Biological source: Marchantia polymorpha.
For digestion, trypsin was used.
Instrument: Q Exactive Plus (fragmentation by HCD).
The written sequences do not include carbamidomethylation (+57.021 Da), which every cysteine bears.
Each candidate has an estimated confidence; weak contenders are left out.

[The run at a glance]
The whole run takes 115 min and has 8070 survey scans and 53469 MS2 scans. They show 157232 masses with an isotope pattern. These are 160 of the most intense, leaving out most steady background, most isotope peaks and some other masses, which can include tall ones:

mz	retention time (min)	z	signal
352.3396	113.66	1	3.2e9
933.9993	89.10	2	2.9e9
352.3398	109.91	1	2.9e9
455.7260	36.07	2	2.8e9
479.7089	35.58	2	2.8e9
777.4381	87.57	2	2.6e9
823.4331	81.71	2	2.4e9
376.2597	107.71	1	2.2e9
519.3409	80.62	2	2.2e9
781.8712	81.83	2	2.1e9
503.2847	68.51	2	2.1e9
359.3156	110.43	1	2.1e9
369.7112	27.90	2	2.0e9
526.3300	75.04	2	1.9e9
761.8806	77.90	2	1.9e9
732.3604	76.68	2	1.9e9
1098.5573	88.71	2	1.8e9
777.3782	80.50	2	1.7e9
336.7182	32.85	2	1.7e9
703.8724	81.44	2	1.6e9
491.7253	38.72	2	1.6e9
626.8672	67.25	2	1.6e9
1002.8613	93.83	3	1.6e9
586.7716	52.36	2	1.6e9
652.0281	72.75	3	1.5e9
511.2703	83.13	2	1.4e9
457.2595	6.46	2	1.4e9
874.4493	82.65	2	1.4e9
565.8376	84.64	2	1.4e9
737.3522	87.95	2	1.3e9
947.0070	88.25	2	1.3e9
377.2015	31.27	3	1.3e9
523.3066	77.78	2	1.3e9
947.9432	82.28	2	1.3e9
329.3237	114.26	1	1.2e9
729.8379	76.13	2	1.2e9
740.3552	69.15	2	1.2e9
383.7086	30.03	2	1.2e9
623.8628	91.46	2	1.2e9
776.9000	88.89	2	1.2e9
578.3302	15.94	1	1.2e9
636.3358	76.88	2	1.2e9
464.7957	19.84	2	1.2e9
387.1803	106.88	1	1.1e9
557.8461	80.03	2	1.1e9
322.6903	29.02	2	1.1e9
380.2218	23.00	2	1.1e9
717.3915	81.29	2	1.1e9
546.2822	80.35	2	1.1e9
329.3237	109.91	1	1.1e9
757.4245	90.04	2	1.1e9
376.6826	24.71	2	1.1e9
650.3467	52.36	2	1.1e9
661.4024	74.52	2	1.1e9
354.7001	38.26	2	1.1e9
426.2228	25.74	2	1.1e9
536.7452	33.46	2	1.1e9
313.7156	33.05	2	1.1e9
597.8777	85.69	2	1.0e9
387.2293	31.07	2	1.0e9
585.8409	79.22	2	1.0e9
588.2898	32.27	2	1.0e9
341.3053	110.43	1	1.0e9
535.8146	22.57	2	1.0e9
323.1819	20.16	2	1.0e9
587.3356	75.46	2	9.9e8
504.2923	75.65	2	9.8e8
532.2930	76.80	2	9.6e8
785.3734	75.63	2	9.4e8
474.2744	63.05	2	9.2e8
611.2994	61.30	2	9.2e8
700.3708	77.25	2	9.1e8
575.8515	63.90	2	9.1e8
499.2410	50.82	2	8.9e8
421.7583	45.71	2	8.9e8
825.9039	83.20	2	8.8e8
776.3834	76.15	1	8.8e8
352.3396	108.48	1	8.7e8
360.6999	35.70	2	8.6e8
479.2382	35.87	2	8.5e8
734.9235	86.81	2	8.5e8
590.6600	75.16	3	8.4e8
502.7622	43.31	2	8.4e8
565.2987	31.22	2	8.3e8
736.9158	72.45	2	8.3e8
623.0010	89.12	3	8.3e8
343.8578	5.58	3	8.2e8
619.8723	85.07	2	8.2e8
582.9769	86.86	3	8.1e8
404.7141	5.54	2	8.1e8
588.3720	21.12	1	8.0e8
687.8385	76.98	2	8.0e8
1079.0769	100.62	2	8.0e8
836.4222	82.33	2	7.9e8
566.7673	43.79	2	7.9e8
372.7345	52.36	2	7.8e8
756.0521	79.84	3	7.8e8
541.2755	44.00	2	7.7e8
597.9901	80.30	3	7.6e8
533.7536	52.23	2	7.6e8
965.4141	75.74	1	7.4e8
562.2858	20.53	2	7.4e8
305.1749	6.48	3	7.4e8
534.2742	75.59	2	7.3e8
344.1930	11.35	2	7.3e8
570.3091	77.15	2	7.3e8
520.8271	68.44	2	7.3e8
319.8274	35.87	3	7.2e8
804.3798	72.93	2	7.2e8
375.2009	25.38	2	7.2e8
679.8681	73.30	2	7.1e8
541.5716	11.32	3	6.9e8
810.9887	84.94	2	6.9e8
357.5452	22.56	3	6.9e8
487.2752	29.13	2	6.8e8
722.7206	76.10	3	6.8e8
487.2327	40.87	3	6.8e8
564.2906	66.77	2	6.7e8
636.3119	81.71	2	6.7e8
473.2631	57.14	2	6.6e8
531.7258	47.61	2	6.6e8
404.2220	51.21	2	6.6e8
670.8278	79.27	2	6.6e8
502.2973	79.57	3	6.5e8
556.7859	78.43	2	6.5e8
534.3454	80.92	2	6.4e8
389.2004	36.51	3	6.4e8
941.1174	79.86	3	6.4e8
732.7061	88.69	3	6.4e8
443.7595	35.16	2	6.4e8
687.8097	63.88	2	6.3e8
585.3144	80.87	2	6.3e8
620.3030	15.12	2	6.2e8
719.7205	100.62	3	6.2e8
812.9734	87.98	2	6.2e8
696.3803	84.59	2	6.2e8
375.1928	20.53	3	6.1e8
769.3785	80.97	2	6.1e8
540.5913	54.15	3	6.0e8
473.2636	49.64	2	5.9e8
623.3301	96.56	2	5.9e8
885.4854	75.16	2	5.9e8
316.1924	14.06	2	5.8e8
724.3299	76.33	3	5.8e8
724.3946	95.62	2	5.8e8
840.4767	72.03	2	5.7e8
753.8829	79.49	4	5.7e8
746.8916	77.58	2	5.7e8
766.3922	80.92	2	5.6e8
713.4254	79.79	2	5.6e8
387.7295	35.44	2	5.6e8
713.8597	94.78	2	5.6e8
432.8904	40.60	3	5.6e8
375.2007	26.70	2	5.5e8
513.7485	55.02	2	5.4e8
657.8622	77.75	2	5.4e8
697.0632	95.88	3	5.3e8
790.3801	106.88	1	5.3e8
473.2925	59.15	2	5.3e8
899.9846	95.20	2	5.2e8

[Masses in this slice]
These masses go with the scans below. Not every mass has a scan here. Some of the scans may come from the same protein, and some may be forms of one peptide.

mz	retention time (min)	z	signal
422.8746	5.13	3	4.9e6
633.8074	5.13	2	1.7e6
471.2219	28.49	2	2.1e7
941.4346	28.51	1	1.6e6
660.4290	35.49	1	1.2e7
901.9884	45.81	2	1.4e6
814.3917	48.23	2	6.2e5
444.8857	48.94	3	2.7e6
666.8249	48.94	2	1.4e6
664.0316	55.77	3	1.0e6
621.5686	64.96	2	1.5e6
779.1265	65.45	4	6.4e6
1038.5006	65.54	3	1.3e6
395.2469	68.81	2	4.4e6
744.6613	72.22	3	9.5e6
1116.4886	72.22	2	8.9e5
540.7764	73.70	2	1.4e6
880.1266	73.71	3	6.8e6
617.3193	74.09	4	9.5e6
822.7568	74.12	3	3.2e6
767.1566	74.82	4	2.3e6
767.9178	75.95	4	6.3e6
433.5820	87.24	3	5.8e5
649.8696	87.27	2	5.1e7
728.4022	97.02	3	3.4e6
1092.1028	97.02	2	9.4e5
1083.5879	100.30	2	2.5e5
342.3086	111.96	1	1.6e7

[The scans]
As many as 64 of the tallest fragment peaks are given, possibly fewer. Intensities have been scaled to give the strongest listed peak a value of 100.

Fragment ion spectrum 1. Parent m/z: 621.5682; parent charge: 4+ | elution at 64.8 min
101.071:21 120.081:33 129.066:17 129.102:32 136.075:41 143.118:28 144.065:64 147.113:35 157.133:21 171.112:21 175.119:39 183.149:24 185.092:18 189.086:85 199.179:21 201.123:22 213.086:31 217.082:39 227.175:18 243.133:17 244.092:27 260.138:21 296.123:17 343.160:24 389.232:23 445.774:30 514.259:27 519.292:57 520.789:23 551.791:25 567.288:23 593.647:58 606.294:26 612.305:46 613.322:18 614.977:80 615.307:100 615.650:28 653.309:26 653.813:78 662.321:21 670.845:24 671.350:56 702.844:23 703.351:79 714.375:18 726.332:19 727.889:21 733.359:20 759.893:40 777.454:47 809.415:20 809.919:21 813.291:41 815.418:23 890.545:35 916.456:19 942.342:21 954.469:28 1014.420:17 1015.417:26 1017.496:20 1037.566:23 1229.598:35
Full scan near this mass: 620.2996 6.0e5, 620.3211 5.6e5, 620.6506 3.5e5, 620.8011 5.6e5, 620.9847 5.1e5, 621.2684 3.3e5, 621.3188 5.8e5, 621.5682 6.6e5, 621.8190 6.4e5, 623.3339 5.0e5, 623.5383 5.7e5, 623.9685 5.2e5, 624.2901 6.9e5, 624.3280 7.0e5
Peptide: DTPLARPEIIM(+15.99)PDTTTTVHTEK picked at isotope +1, 85%
Protein: Uncharacterized protein (AXG93_163s1270, A0A176VCA7)
Peak labels: {"129.10": "y1-H2O", "147.11": "y1", "189.09": "a2", "217.08": "b2", "296.12": "b3-H2O", "514.26": "y4", "606.29": "y11-H2O 2+", "613.32": "y5", "615.31": "y11 2+", "714.38": "y6", "733.36": "b13 2+", "815.42": "y7", "916.46": "y8", "1017.50": "y9", "1229.60": "y11"}

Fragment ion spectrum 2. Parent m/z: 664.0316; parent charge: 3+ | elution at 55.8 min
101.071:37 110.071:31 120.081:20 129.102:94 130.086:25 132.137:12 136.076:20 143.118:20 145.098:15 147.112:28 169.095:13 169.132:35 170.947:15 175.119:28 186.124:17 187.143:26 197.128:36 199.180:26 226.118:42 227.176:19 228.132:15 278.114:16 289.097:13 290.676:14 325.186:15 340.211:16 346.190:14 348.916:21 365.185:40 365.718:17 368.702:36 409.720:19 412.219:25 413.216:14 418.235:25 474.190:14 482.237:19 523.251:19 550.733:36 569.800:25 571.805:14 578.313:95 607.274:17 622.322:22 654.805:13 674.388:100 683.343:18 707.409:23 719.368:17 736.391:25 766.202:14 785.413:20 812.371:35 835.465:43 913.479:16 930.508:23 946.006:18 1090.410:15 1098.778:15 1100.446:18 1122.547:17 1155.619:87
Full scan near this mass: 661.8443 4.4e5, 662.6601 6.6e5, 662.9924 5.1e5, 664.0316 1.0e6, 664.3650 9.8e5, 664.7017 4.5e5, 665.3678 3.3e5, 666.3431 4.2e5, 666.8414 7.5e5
Peptide: VPAKDPVQPQQQPLVSMK, 90%
Protein: Uncharacterized protein (AXG93_163s1270, A0A176VCA7)
Peak labels: {"101.07": "immonium Q", "129.10": "y1-H2O", "130.09": "y1-NH3", "147.11": "y1", "169.10": "internal PA", "169.13": "a2", "197.13": "b2", "226.12": "internal QP", "228.13": "internal VQ", "325.19": "internal PVQ", "365.19": "y3", "409.72": "b8-NH3 2+", "412.22": "internal PAKD", "418.24": "b8 2+", "482.24": "internal QPQQ", "569.80": "y10-NH3 2+", "578.31": "y10 2+", "674.39": "y6", "707.41": "b7", "785.41": "y7-NH3", "835.47": "b8", "913.48": "y8-NH3", "930.51": "y8", "946.01": "y17 2+", "1155.62": "y10"}

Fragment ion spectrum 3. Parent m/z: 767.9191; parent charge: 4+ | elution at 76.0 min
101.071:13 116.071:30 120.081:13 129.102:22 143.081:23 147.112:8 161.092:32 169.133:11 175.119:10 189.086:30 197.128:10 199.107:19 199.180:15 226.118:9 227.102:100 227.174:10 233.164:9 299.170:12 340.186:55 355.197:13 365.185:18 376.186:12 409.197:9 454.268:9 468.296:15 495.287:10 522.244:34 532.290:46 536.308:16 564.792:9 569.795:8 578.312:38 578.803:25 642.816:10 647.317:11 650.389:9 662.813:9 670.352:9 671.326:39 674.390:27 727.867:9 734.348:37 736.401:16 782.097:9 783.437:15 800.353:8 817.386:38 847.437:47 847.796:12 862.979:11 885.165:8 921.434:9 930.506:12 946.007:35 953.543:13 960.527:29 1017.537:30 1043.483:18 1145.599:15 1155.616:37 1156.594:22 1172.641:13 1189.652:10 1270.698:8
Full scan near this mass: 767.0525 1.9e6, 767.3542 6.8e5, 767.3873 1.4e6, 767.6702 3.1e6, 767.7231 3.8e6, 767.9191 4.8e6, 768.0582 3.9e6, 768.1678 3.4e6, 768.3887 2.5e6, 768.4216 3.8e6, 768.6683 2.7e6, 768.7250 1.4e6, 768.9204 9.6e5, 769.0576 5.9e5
Peptide: STPEIPVPEKVPAKDPVQPQQQPLVSMK picked at isotope +1, 90%
Protein: Uncharacterized protein (AXG93_163s1270, A0A176VCA7)
Peak labels: {"101.07": "immonium Q", "129.10": "y1-H2O", "147.11": "y1", "161.09": "a2", "189.09": "b2", "340.19": "internal PEI", "355.20": "internal PEK", "365.19": "y3", "454.27": "internal VPEK", "536.31": "internal PEIPV", "569.80": "y10-NH3 2+", "578.31": "y10 2+", "650.39": "internal PVPEKV", "674.39": "y6", "782.10": "y21 3+", "885.17": "y24 3+", "930.51": "y8", "946.01": "y17 2+", "960.53": "y26 3+", "1155.62": "y10", "1172.64": "y21 2+", "1270.70": "y23 2+"}

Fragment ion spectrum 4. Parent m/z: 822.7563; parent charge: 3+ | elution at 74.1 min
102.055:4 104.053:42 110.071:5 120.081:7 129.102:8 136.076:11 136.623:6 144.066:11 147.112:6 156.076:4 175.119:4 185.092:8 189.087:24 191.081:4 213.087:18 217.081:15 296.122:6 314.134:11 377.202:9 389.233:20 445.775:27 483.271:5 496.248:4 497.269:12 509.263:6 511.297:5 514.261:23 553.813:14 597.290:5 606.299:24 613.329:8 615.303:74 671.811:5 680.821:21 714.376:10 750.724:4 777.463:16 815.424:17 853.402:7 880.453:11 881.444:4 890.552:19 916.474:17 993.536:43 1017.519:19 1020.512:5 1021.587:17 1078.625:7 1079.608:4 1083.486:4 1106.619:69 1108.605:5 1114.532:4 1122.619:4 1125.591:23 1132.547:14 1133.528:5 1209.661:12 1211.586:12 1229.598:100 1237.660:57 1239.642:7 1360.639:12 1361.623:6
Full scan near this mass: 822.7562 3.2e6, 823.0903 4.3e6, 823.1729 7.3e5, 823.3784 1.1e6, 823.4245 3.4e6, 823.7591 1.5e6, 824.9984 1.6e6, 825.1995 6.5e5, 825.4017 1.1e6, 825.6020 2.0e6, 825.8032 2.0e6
Peptide: DTPLARPEIIMPDTTTTVHTEK, 99%
Protein: Uncharacterized protein (AXG93_163s1270, A0A176VCA7)
Peak labels: {"102.06": "immonium E", "104.05": "immonium M", "110.07": "immonium H", "129.10": "y1-H2O", "147.11": "y1", "185.09": "internal PD-CO", "189.09": "a2", "213.09": "internal PD", "217.08": "b2", "296.12": "b3-H2O", "314.13": "b3", "377.20": "y3", "496.25": "y4-H2O", "497.27": "b9 2+", "509.26": "y9 2+", "514.26": "y4", "553.81": "b10 2+", "606.30": "y11-H2O 2+", "613.33": "y5", "615.30": "y11 2+", "671.81": "y12-H2O 2+", "680.82": "y12 2+", "714.38": "y6", "815.42": "y7", "880.45": "b8", "916.47": "y8", "993.54": "b9", "1017.52": "y9", "1078.63": "a10", "1106.62": "b10", "1114.53": "y10-H2O", "1125.59": "y20 2+", "1132.55": "y10", "1209.66": "a11", "1211.59": "y11-H2O", "1229.60": "y11", "1237.66": "b11", "1360.64": "y12"}

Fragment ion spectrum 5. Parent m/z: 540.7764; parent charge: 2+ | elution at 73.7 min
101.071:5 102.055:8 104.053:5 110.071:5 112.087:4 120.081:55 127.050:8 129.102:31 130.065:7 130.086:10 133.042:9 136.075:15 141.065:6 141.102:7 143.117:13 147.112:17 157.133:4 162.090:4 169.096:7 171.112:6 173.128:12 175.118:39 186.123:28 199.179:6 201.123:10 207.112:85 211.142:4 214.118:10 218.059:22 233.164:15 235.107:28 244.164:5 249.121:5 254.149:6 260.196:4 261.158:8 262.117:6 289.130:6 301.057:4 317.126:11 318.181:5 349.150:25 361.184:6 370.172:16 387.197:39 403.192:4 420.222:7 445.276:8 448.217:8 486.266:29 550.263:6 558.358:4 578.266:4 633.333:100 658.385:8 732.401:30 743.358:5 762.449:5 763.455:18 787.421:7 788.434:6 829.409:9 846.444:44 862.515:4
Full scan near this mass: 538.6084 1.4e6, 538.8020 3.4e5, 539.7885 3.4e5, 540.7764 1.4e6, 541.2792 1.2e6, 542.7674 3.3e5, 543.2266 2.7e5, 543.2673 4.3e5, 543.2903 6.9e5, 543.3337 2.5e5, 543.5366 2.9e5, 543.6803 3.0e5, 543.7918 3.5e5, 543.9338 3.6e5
Peptide: SFNVFVPDR, 99%
Protein: Uncharacterized protein (AXG93_163s1270, A0A176VCA7)
Peak labels: {"112.09": "immonium R-NH3", "120.08": "immonium F", "175.12": "y1", "186.12": "internal NV-CO", "207.11": "a2", "214.12": "internal NV", "235.11": "b2", "262.12": "internal FN", "349.15": "b3", "361.18": "internal FNV", "370.17": "y3-NH3", "387.20": "y3", "420.22": "a4", "448.22": "b4", "486.27": "y4", "633.33": "y5", "732.40": "y6", "846.44": "y7"}

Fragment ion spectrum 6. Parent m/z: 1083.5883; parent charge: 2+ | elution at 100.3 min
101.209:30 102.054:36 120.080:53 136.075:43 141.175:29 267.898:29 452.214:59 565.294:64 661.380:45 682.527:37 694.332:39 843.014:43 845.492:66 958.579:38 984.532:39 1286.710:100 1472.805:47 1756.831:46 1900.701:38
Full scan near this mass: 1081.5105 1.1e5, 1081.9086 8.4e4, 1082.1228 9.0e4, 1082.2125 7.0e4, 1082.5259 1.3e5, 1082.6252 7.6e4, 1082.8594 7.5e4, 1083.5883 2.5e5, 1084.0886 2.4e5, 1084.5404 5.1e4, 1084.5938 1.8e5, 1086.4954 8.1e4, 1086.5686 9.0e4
Peptide: (-17.03)-QSPGVLESVGDGVIALSSGVLAK, 90%
Protein: Uncharacterized protein (AXG93_163s1270, A0A176VCA7)
Peak labels: {"102.05": "immonium E", "452.21": "b5", "565.29": "b6", "661.38": "y7", "694.33": "b7", "845.49": "y9", "958.58": "y10", "984.53": "y21 2+", "1286.71": "y14", "1472.81": "y16"}

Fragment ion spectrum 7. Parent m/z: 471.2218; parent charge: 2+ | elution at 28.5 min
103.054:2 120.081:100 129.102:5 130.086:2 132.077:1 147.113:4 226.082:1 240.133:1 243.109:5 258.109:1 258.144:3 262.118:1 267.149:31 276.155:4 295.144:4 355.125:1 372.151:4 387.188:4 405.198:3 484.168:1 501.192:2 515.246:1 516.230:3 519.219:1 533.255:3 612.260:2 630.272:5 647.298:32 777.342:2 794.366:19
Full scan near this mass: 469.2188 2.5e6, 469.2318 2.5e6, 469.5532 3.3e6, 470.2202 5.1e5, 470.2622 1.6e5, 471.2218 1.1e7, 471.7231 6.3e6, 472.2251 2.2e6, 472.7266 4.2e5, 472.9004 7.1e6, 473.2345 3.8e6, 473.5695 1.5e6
Peptide: FFNQEEK, 99%
Protein: FAD-binding domain-containing protein (AXG93_291s1230, A0A176VHK1)
Peak labels: {"120.08": "immonium F", "129.10": "y1-H2O", "130.09": "y1-NH3", "147.11": "y1", "243.11": "internal NQ", "258.11": "internal QE", "258.14": "y2-H2O", "262.12": "internal FN", "267.15": "a2", "276.16": "y2", "295.14": "b2", "372.15": "internal NQE", "387.19": "y3-H2O", "405.20": "y3", "501.19": "internal NQEE", "515.25": "y4-H2O", "516.23": "y4-NH3", "519.22": "internal FNQE", "533.26": "y4", "630.27": "y5-NH3", "647.30": "y5", "777.34": "y6-NH3", "794.37": "y6"}

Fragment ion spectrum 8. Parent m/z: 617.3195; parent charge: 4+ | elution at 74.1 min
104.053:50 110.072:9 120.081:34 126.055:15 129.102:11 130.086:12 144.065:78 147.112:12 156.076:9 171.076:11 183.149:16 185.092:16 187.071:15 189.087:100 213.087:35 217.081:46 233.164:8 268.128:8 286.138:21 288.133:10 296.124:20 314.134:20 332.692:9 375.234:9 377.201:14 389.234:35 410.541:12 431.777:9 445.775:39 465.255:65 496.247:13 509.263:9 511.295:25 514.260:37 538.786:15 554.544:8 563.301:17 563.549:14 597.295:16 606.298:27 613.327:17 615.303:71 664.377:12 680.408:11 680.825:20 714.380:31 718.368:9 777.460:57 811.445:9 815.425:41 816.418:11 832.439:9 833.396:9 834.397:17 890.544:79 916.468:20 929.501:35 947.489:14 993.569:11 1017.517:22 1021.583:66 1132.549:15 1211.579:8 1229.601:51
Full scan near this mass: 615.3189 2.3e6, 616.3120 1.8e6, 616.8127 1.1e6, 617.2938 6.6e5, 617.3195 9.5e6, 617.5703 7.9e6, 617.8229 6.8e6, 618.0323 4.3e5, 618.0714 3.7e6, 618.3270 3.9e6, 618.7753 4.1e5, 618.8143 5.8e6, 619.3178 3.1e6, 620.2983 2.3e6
The same neutral mass as scan 4, at another charge and at about the same time. The peaks in common include that scan's y7, y8, y9, y9 2+, y10, y11, y11 2+ and y12 2+.
Peptide: DTPLARPEIIMPDTTTTVHTEK, 99%
Protein: Uncharacterized protein (AXG93_163s1270, A0A176VCA7)
Peak labels: {"104.05": "immonium M", "110.07": "immonium H", "129.10": "y1-H2O", "130.09": "y1-NH3", "147.11": "y1", "185.09": "internal PD-CO", "189.09": "a2", "213.09": "internal PD", "217.08": "b2", "286.14": "a3", "296.12": "b3-H2O", "314.13": "b3", "377.20": "y3", "410.54": "y11 3+", "496.25": "y4-H2O", "509.26": "y9 2+", "514.26": "y4", "563.30": "y20 4+", "563.55": "y20 4+ M+1", "606.30": "y11-H2O 2+", "613.33": "y5", "615.30": "y11 2+", "664.38": "internal PLARPE", "680.83": "y12 2+", "714.38": "y6", "718.37": "y19 3+", "815.43": "y7", "916.47": "y8", "1017.52": "y9", "1132.55": "y10", "1211.58": "y11-H2O", "1229.60": "y11"}

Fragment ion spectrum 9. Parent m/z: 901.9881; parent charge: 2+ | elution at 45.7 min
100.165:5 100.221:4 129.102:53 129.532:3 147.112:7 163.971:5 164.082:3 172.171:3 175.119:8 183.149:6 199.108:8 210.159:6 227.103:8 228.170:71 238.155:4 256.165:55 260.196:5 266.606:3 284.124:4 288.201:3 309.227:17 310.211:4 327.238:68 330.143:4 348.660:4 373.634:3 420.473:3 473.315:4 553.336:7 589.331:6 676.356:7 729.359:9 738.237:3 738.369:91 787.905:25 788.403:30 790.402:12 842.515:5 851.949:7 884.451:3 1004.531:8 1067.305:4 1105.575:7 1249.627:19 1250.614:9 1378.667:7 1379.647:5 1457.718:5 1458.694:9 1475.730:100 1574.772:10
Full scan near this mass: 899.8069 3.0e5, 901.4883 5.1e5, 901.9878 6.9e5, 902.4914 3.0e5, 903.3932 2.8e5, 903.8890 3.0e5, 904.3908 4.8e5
Peptide: VKVPEGSTTLNSSQNLK picked at isotope +1, 99%
Protein: Uncharacterized protein (AXG93_163s1270, A0A176VCA7)
Peak labels: {"129.10": "y1-H2O", "147.11": "y1", "199.11": "internal PE-CO", "210.16": "b2-H2O", "227.10": "internal PE", "228.17": "b2", "260.20": "y2", "284.12": "internal PEG", "309.23": "b3-H2O", "310.21": "b3-NH3", "327.24": "b3", "553.34": "b5", "589.33": "y5", "676.36": "y6", "729.36": "y14-H2O 2+", "738.37": "y14 2+", "787.91": "y15 2+", "788.40": "y15 2+ M+1", "790.40": "y7", "851.95": "y16 2+", "1004.53": "y9", "1105.58": "y10", "1249.63": "y12", "1378.67": "y13", "1457.72": "y14-H2O", "1458.69": "y14-NH3", "1475.73": "y14", "1574.77": "y15"}

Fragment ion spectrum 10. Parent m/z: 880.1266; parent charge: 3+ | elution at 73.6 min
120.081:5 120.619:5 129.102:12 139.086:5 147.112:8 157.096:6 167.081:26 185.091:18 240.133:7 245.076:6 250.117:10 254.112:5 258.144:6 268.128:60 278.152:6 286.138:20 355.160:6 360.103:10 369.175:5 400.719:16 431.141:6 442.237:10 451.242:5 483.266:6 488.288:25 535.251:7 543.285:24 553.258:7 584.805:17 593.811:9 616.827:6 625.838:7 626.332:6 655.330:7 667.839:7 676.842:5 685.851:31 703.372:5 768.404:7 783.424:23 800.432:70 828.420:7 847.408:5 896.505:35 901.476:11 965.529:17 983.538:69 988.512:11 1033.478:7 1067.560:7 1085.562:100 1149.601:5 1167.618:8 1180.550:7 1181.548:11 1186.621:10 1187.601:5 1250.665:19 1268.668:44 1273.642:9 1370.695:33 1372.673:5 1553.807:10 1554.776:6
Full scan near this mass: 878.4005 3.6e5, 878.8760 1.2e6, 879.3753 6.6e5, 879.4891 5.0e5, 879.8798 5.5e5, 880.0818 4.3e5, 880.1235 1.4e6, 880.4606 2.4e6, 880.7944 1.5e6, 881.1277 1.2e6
Peptide: KPVEETVLSPSTPSTPSTPGGTPLMK, 99%
Protein: Uncharacterized protein (AXG93_163s1270, A0A176VCA7)
Peak labels: {"129.10": "y1-H2O", "147.11": "y1", "157.10": "internal SP-CO", "167.08": "internal SP-H2O", "185.09": "internal SP", "268.13": "internal PST-H2O", "278.15": "y2", "286.14": "internal PST", "400.72": "y8 2+", "442.24": "y9-H2O 2+", "451.24": "y9 2+", "483.27": "b9-H2O 2+", "488.29": "y4", "543.29": "y11 2+", "584.81": "y12-H2O 2+", "593.81": "y12 2+", "625.84": "b12-H2O 2+", "655.33": "internal PVEETV", "676.84": "y14-H2O 2+", "685.85": "y14 2+", "703.37": "y7", "768.40": "b15-H2O 2+", "783.42": "b7", "800.43": "y8", "828.42": "y17 2+", "896.51": "b8", "901.48": "y9", "965.53": "b9-H2O", "983.54": "b9", "988.51": "y10", "1067.56": "y11-H2O", "1085.56": "y11", "1149.60": "b11-H2O", "1167.62": "b11", "1250.67": "b12-H2O", "1268.67": "b12", "1273.64": "y13", "1370.70": "y14", "1553.81": "b15"}

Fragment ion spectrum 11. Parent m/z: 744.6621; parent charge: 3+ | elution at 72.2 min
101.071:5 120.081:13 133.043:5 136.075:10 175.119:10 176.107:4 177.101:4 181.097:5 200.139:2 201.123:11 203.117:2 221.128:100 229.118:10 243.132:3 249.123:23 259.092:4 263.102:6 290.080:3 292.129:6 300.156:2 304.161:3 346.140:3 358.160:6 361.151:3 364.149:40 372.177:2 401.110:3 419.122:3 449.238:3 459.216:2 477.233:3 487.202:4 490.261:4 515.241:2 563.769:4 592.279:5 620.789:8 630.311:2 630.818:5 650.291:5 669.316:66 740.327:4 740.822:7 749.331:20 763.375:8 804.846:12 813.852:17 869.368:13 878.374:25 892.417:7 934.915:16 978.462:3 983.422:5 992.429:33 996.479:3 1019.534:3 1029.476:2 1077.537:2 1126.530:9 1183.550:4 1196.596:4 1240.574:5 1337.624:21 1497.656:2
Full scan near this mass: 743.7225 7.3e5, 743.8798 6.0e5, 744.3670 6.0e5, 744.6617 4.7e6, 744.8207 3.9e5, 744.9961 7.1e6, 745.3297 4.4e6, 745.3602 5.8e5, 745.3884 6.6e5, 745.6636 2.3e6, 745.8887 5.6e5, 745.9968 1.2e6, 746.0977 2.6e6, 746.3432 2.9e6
Peptide: TFDLEECPGGPHELCSVER, 99%
Protein: FAD-binding domain-containing protein (AXG93_291s1230, A0A176VHK1)
Peak labels: {"120.08": "immonium F", "133.04": "immonium C(cam)", "175.12": "y1", "201.12": "internal DL-CO", "221.13": "a2", "229.12": "internal DL", "243.13": "internal LE", "249.12": "b2", "259.09": "internal EE", "263.10": "internal FD", "290.08": "internal EC", "304.16": "y2", "346.14": "b3-H2O", "358.16": "internal DLE", "361.15": "internal LCS", "364.15": "b3", "372.18": "internal LEE", "401.11": "internal EEC-H2O", "419.12": "internal EEC", "449.24": "a4", "477.23": "b4", "487.20": "internal DLEE", "490.26": "y4", "515.24": "y8 2+", "563.77": "y9 2+", "592.28": "y10 2+", "620.79": "y11 2+", "650.29": "y5", "669.32": "y12 2+", "740.33": "y13-H2O 2+", "740.82": "y13-NH3 2+", "749.33": "y13 2+", "763.38": "y6", "804.85": "y14-H2O 2+", "813.85": "y14 2+", "869.37": "y15-H2O 2+", "878.37": "y15 2+", "892.42": "y7", "934.92": "y16 2+", "983.42": "y17-H2O 2+", "992.43": "y17 2+", "1029.48": "y8", "1126.53": "y9", "1183.55": "y10", "1240.57": "y11", "1337.62": "y12", "1497.66": "y13"}

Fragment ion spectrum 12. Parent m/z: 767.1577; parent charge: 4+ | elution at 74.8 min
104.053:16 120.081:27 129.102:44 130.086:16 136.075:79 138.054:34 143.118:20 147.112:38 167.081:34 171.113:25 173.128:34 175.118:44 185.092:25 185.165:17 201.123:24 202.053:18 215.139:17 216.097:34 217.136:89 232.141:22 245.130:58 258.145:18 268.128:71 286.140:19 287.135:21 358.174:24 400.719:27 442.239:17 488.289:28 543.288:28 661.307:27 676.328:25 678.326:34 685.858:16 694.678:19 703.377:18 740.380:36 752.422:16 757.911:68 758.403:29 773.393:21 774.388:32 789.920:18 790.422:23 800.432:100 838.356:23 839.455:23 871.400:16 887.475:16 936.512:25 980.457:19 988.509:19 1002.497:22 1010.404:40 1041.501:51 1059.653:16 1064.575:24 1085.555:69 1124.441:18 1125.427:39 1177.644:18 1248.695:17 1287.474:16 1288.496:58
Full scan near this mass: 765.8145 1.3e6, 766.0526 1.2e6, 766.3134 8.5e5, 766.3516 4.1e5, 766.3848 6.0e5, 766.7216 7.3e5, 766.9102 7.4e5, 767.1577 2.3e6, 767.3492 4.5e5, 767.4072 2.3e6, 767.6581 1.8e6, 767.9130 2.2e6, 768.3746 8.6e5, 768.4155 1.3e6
Relative to scan 10, the neutral mass is about 427.24 Da heavier. Shared peaks include scan 10's y4, y7, y8, y8 2+, y10, y11, y11 2+ and y14 2+.
Peptide: DALKKPVEETVLSPSTPSTPSTPGGTPLMK, 60%
Protein: Uncharacterized protein (AXG93_163s1270, A0A176VCA7), if the peptide is right
Peak labels: {"104.05": "immonium M", "129.10": "y1-H2O", "130.09": "y1-NH3", "147.11": "y1", "216.10": "internal GGT", "268.13": "internal PST-H2O", "286.14": "internal PST", "400.72": "y8 2+", "442.24": "y9-H2O 2+", "488.29": "y4", "543.29": "y11 2+", "685.86": "y14 2+", "703.38": "y7", "800.43": "y8", "839.46": "b16-H2O 2+", "988.51": "y10", "1085.56": "y11"}

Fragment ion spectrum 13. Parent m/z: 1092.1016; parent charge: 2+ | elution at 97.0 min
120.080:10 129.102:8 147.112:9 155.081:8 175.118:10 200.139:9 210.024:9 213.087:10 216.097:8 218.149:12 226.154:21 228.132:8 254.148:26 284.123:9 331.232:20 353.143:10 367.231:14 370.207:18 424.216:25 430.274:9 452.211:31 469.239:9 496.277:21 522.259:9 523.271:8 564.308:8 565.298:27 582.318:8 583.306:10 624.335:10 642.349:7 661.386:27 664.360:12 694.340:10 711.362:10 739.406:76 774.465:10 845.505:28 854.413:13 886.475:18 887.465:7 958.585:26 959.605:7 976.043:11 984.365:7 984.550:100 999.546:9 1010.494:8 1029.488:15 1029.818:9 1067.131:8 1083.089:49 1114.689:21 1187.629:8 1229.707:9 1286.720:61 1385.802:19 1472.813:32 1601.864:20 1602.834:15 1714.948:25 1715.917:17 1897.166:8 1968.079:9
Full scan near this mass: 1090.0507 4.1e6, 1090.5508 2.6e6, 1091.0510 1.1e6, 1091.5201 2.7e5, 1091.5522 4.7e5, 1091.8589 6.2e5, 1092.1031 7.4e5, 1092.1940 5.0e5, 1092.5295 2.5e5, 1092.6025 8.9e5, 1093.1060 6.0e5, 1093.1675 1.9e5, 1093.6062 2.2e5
Compared with scan 6, this peptide measures about 17.03 Da heavier. The peaks in common include scan 6's y7, y9, y10, y14, y16 and y21 2+. Shifted by that mass: scan 6's b5 to 469.24, b6 to 582.32, b7 to 711.36.
Peptide: QSPGVLESVGDGVIALSSGVLAK, 99%
Protein: Uncharacterized protein (AXG93_163s1270, A0A176VCA7)
Peak labels: {"129.10": "y1-H2O", "147.11": "y1", "155.08": "internal PG", "200.14": "y2-H2O", "216.10": "b2", "218.15": "y2", "254.15": "internal PGV", "331.23": "y3", "353.14": "b4-NH3", "367.23": "internal PGVL", "452.21": "b5-NH3", "469.24": "b5", "496.28": "internal PGVLE", "564.31": "b6-H2O", "565.30": "b6-NH3", "582.32": "b6", "583.31": "internal PGVLES", "661.39": "y7", "694.34": "b7-NH3", "711.36": "b7", "774.47": "y8", "845.51": "y9", "958.59": "y10", "976.04": "y21-NH3 2+", "984.55": "y21 2+", "1083.09": "p-H2O 2+", "1114.69": "y12", "1229.71": "y13", "1286.72": "y14", "1385.80": "y15", "1472.81": "y16", "1601.86": "y17", "1714.95": "y18", "1968.08": "y21"}

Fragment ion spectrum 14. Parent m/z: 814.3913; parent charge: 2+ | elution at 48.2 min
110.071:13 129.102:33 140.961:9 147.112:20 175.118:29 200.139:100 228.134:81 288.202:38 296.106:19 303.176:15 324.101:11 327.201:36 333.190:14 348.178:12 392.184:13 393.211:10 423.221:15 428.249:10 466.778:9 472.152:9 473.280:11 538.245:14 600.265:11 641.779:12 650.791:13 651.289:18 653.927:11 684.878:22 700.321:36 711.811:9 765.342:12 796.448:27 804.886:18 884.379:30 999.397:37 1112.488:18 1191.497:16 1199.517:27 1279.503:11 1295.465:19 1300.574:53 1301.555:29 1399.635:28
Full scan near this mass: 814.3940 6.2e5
Peptide: NIVTSLDGHEEEQR picked at isotope +1, 99%
Protein: Uncharacterized protein (AXG93_163s1270, A0A176VCA7)
Peak labels: {"110.07": "immonium H", "175.12": "y1", "200.14": "a2", "228.13": "b2", "303.18": "y2", "327.20": "b3", "428.25": "b4", "600.27": "y10 2+", "641.78": "y11-H2O 2+", "650.79": "y11 2+", "651.29": "y11 2+ M+1", "700.32": "y12 2+", "804.89": "p-H2O 2+", "884.38": "y7", "999.40": "y8", "1112.49": "y9", "1199.52": "y10", "1300.57": "y11", "1399.64": "y12"}

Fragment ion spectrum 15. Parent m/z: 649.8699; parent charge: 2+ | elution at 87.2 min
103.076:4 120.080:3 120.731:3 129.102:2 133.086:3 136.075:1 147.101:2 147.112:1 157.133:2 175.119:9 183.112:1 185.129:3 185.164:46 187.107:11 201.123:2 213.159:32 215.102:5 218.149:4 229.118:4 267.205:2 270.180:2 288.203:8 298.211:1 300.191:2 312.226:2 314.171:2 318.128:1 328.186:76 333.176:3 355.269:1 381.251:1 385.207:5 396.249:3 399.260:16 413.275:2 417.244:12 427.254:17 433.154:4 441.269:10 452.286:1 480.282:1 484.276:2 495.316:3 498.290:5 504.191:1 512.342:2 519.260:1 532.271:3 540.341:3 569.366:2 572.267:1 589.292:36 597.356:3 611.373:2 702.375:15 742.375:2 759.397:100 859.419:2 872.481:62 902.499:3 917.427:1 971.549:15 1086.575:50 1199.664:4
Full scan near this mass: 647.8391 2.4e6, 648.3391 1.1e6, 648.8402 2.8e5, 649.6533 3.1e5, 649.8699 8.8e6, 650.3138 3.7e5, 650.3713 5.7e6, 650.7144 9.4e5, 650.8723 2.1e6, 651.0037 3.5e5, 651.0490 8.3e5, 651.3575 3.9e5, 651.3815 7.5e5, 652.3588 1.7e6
Peptide: VLDVLGIGDELR, 99%
Protein: FAD-binding domain-containing protein (AXG93_291s1230, A0A176VHK1)
Peak labels: {"175.12": "y1", "185.16": "a2", "187.11": "internal DV-CO", "201.12": "internal LD-CO", "213.16": "b2", "215.10": "internal DV", "229.12": "internal LD", "270.18": "internal VLG", "288.20": "y2", "300.19": "a3", "328.19": "b3", "385.21": "internal DVLG", "399.26": "a4", "417.24": "y3", "427.25": "b4", "441.27": "internal LDVL", "512.34": "a5", "532.27": "y4", "540.34": "b5", "569.37": "a6", "572.27": "y5-NH3", "589.29": "y5", "597.36": "b6", "702.38": "y6", "742.38": "y7-NH3", "759.40": "y7", "872.48": "y8", "971.55": "y9", "1086.58": "y10", "1199.66": "y11"}

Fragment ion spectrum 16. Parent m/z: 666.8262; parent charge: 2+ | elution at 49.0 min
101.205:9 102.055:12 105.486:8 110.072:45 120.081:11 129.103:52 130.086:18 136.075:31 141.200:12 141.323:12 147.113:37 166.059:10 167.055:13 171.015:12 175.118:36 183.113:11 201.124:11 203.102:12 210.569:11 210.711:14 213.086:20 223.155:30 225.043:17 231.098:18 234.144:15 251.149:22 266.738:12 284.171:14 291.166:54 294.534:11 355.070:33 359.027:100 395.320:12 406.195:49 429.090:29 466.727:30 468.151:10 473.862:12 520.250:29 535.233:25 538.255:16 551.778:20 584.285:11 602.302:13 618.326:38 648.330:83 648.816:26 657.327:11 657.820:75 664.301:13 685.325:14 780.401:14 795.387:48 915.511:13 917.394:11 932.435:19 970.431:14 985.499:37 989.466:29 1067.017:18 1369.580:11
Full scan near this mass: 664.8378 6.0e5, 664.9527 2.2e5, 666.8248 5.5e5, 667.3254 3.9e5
Peptide: ETIGHFIEN(+0.98)GSK, 99%
Protein: Uncharacterized protein (AXG93_163s1270, A0A176VCA7)
Peak labels: {"102.06": "a1", "110.07": "immonium H", "120.08": "immonium F", "129.10": "y1-H2O", "130.09": "y1-NH3", "147.11": "y1", "203.10": "a2", "213.09": "b2-H2O", "231.10": "b2", "234.14": "y2", "291.17": "y3", "406.20": "y4", "466.73": "y8 2+", "520.25": "b5-H2O", "535.23": "y5", "538.26": "b5", "551.78": "y10 2+", "602.30": "y11 2+", "657.82": "p-H2O 2+", "685.33": "b6", "780.40": "b7-H2O", "795.39": "y7", "932.44": "y8", "989.47": "y9"}

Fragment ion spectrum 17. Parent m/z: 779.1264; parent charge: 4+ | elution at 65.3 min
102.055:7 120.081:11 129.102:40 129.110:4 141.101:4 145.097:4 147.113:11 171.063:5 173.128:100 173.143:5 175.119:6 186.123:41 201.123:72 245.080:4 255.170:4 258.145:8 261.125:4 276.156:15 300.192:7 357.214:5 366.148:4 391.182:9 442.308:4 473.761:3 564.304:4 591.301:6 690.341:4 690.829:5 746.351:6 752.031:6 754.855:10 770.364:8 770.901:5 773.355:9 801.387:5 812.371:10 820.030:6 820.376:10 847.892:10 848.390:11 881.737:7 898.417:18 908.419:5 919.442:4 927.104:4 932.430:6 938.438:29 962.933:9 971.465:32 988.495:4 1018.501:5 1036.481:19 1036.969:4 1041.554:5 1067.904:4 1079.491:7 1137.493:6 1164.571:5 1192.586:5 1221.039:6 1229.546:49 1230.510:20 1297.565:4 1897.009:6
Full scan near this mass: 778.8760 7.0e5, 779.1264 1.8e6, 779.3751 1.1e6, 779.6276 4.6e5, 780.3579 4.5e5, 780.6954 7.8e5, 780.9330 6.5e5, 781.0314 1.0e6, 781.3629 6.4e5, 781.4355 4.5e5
Peptide: SLVGLGKPSSDFETADESQKESTQSIDEK picked at isotope +1, 99%
Protein: Uncharacterized protein (AXG93_163s1270, A0A176VCA7)
Peak labels: {"102.06": "immonium E", "120.08": "immonium F", "129.10": "y1-H2O", "147.11": "y1", "173.13": "a2", "186.12": "internal GK", "201.12": "b2", "258.15": "y2-H2O", "276.16": "y2", "300.19": "b3", "357.21": "b4", "391.18": "y3", "591.30": "y5", "690.34": "y12 2+", "746.35": "y13-NH3 2+", "754.86": "y13 2+", "812.37": "y14 2+", "820.03": "y22 3+", "847.89": "y15 2+", "848.39": "y15 2+ M+1", "881.74": "y24 3+", "898.42": "y16 2+", "919.44": "y25 3+", "938.44": "y26 3+", "962.93": "y17 2+", "971.47": "y27 3+", "1036.48": "y9", "1041.55": "b11", "1137.49": "y20 2+", "1164.57": "y10", "1221.04": "y22-NH3 2+", "1229.55": "y22 2+"}

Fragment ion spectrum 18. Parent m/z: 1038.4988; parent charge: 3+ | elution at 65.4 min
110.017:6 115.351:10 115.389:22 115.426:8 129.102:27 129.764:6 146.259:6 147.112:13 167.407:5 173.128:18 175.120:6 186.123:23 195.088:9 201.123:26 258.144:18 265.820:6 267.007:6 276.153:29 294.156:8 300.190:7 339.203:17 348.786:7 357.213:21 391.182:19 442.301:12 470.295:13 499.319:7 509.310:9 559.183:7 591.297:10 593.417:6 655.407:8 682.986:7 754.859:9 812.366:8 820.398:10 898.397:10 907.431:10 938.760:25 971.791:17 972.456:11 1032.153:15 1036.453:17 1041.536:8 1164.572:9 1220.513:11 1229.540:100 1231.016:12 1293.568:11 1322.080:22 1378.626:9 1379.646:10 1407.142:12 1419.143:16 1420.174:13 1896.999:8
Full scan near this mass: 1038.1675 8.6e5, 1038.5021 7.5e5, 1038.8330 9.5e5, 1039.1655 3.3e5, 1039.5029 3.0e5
Peptide: SLVGLGKPSSDFETADESQKESTQSIDEK picked at isotope +1, 99%
Protein: Uncharacterized protein (AXG93_163s1270, A0A176VCA7)
Peak labels: {"129.10": "y1-H2O", "147.11": "y1", "173.13": "a2", "186.12": "internal GK", "201.12": "b2", "258.14": "y2-H2O", "276.15": "y2", "300.19": "b3", "339.20": "b4-H2O", "357.21": "b4", "391.18": "y3", "442.30": "a5", "470.30": "b5", "509.31": "b6-H2O", "591.30": "y5", "655.41": "b7", "754.86": "y13 2+", "812.37": "y14 2+", "820.40": "y7", "898.40": "y16 2+", "907.43": "y8", "1032.15": "p-H2O 3+", "1036.45": "y18 2+", "1041.54": "b11", "1164.57": "y10", "1220.51": "y22-H2O 2+", "1229.54": "y22 2+", "1293.57": "y23 2+", "1322.08": "y24 2+", "1378.63": "y25 2+", "1379.65": "y12", "1407.14": "y26 2+", "1419.14": "b27 2+"}

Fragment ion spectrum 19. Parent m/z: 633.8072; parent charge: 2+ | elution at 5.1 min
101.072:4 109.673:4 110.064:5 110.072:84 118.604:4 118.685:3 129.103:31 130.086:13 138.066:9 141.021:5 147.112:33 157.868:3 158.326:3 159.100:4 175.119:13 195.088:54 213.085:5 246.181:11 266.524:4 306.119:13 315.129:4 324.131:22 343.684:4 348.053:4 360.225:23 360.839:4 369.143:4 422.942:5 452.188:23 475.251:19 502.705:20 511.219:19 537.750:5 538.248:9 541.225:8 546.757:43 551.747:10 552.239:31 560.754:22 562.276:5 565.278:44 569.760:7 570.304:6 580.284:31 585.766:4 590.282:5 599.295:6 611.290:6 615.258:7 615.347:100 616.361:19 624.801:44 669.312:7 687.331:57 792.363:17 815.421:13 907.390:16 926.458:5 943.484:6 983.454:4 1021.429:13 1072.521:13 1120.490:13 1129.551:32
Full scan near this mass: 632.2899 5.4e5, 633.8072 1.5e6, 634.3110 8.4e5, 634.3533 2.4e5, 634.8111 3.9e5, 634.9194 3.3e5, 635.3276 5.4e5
Peptide: HGEQKPDDNVK, 99%
Protein: Uncharacterized protein (AXG93_163s1270, A0A176VCA7)
Peak labels: {"101.07": "immonium Q", "110.07": "immonium H", "129.10": "y1-H2O", "130.09": "y1-NH3", "147.11": "y1", "195.09": "b2", "213.09": "internal PD", "246.18": "y2", "306.12": "b3-H2O", "315.13": "internal GEQ", "324.13": "b3", "360.23": "y3", "452.19": "b4", "475.25": "y4", "502.71": "b9-NH3 2+", "511.22": "b9 2+", "541.23": "internal PDDNV", "551.75": "b10-H2O 2+", "552.24": "b10-NH3 2+", "560.75": "b10 2+", "562.28": "b5-H2O", "565.28": "y10 2+", "580.28": "b5", "590.28": "y5", "624.80": "p-H2O 2+", "687.33": "y6", "792.36": "b7", "815.42": "y7", "907.39": "b8", "926.46": "y8-NH3", "943.48": "y8", "1021.43": "b9", "1072.52": "y9", "1129.55": "y10"}

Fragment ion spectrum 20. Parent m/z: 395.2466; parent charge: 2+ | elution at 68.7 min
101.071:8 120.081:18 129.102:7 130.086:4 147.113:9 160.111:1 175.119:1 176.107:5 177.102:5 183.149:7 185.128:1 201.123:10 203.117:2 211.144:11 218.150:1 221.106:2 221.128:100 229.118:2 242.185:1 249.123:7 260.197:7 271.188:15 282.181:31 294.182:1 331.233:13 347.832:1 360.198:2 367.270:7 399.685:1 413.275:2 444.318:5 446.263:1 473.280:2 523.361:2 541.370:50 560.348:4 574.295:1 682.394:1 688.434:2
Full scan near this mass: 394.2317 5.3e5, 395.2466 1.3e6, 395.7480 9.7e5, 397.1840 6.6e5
Peptide: TFPLALK, 99%
Protein: FAD-binding domain-containing protein (AXG93_291s1230, A0A176VHK1)
Peak labels: {"120.08": "immonium F", "129.10": "y1-H2O", "130.09": "y1-NH3", "147.11": "y1", "183.15": "internal PL-CO", "185.13": "internal LA", "211.14": "internal PL", "221.13": "a2", "242.19": "y2-H2O", "249.12": "b2", "260.20": "y2", "271.19": "y5 2+", "282.18": "internal PLA", "331.23": "y3", "444.32": "y4", "541.37": "y5", "688.43": "y6"}

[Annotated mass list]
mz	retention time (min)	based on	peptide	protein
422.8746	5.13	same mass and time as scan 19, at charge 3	HGEQKPDDNVK	Uncharacterized protein (A0A176VCA7)
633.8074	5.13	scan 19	HGEQKPDDNVK	Uncharacterized protein (A0A176VCA7)
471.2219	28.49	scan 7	FFNQEEK	FAD-binding domain-containing protein (A0A176VHK1)
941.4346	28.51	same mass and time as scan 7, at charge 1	FFNQEEK	FAD-binding domain-containing protein (A0A176VHK1)
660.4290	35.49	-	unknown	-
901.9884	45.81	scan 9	VKVPEGSTTLNSSQNLK picked at isotope +1	Uncharacterized protein (A0A176VCA7)
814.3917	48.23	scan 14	NIVTSLDGHEEEQR picked at isotope +1	Uncharacterized protein (A0A176VCA7)
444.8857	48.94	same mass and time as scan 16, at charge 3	ETIGHFIEN(+0.98)GSK	Uncharacterized protein (A0A176VCA7)
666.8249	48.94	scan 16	ETIGHFIEN(+0.98)GSK	Uncharacterized protein (A0A176VCA7)
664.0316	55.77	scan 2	VPAKDPVQPQQQPLVSMK	Uncharacterized protein (A0A176VCA7)
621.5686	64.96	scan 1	DTPLARPEIIM(+15.99)PDTTTTVHTEK picked at isotope +1	Uncharacterized protein (A0A176VCA7)
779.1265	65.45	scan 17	SLVGLGKPSSDFETADESQKESTQSIDEK picked at isotope +1	Uncharacterized protein (A0A176VCA7)
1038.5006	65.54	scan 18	SLVGLGKPSSDFETADESQKESTQSIDEK picked at isotope +1	Uncharacterized protein (A0A176VCA7)
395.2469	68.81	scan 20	TFPLALK	FAD-binding domain-containing protein (A0A176VHK1)
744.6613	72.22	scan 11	TFDLEECPGGPHELCSVER	FAD-binding domain-containing protein (A0A176VHK1)
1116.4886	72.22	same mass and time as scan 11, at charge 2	TFDLEECPGGPHELCSVER	FAD-binding domain-containing protein (A0A176VHK1)
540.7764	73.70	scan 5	SFNVFVPDR	Uncharacterized protein (A0A176VCA7)
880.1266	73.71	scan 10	KPVEETVLSPSTPSTPSTPGGTPLMK	Uncharacterized protein (A0A176VCA7)
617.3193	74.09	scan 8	DTPLARPEIIMPDTTTTVHTEK	Uncharacterized protein (A0A176VCA7)
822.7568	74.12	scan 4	DTPLARPEIIMPDTTTTVHTEK	Uncharacterized protein (A0A176VCA7)
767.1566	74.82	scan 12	DALKKPVEETVLSPSTPSTPSTPGGTPLMK (uncertain)	Uncharacterized protein (A0A176VCA7), if the peptide is right
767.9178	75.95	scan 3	STPEIPVPEKVPAKDPVQPQQQPLVSMK picked at isotope +1	Uncharacterized protein (A0A176VCA7)
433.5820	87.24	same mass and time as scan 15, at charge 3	VLDVLGIGDELR	FAD-binding domain-containing protein (A0A176VHK1)
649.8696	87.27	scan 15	VLDVLGIGDELR	FAD-binding domain-containing protein (A0A176VHK1)
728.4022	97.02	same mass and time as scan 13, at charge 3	QSPGVLESVGDGVIALSSGVLAK	Uncharacterized protein (A0A176VCA7)
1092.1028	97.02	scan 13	QSPGVLESVGDGVIALSSGVLAK	Uncharacterized protein (A0A176VCA7)
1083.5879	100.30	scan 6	(-17.03)-QSPGVLESVGDGVIALSSGVLAK	Uncharacterized protein (A0A176VCA7)
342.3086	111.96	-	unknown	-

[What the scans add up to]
- Scans 1, 2, 3, 4, 5, 6, 8, 9, 10, 13, 14, 16, 17, 18 and 19: 11 peptides of Uncharacterized protein (AXG93_163s1270, A0A176VCA7). These scans cover residues 76-98, 330-343, 438-460, 857-907, 1072-1080, 1085-1110, 1280-1296 and 1321-1348 of its 1384 residues. Scan 12 may belong here too.
- Scans 7, 11, 15 and 20: 4 peptides of FAD-binding domain-containing protein (AXG93_291s1230, A0A176VHK1). These scans cover residues 149-160, 171-177, 181-199 and 447-453 of its 505 residues.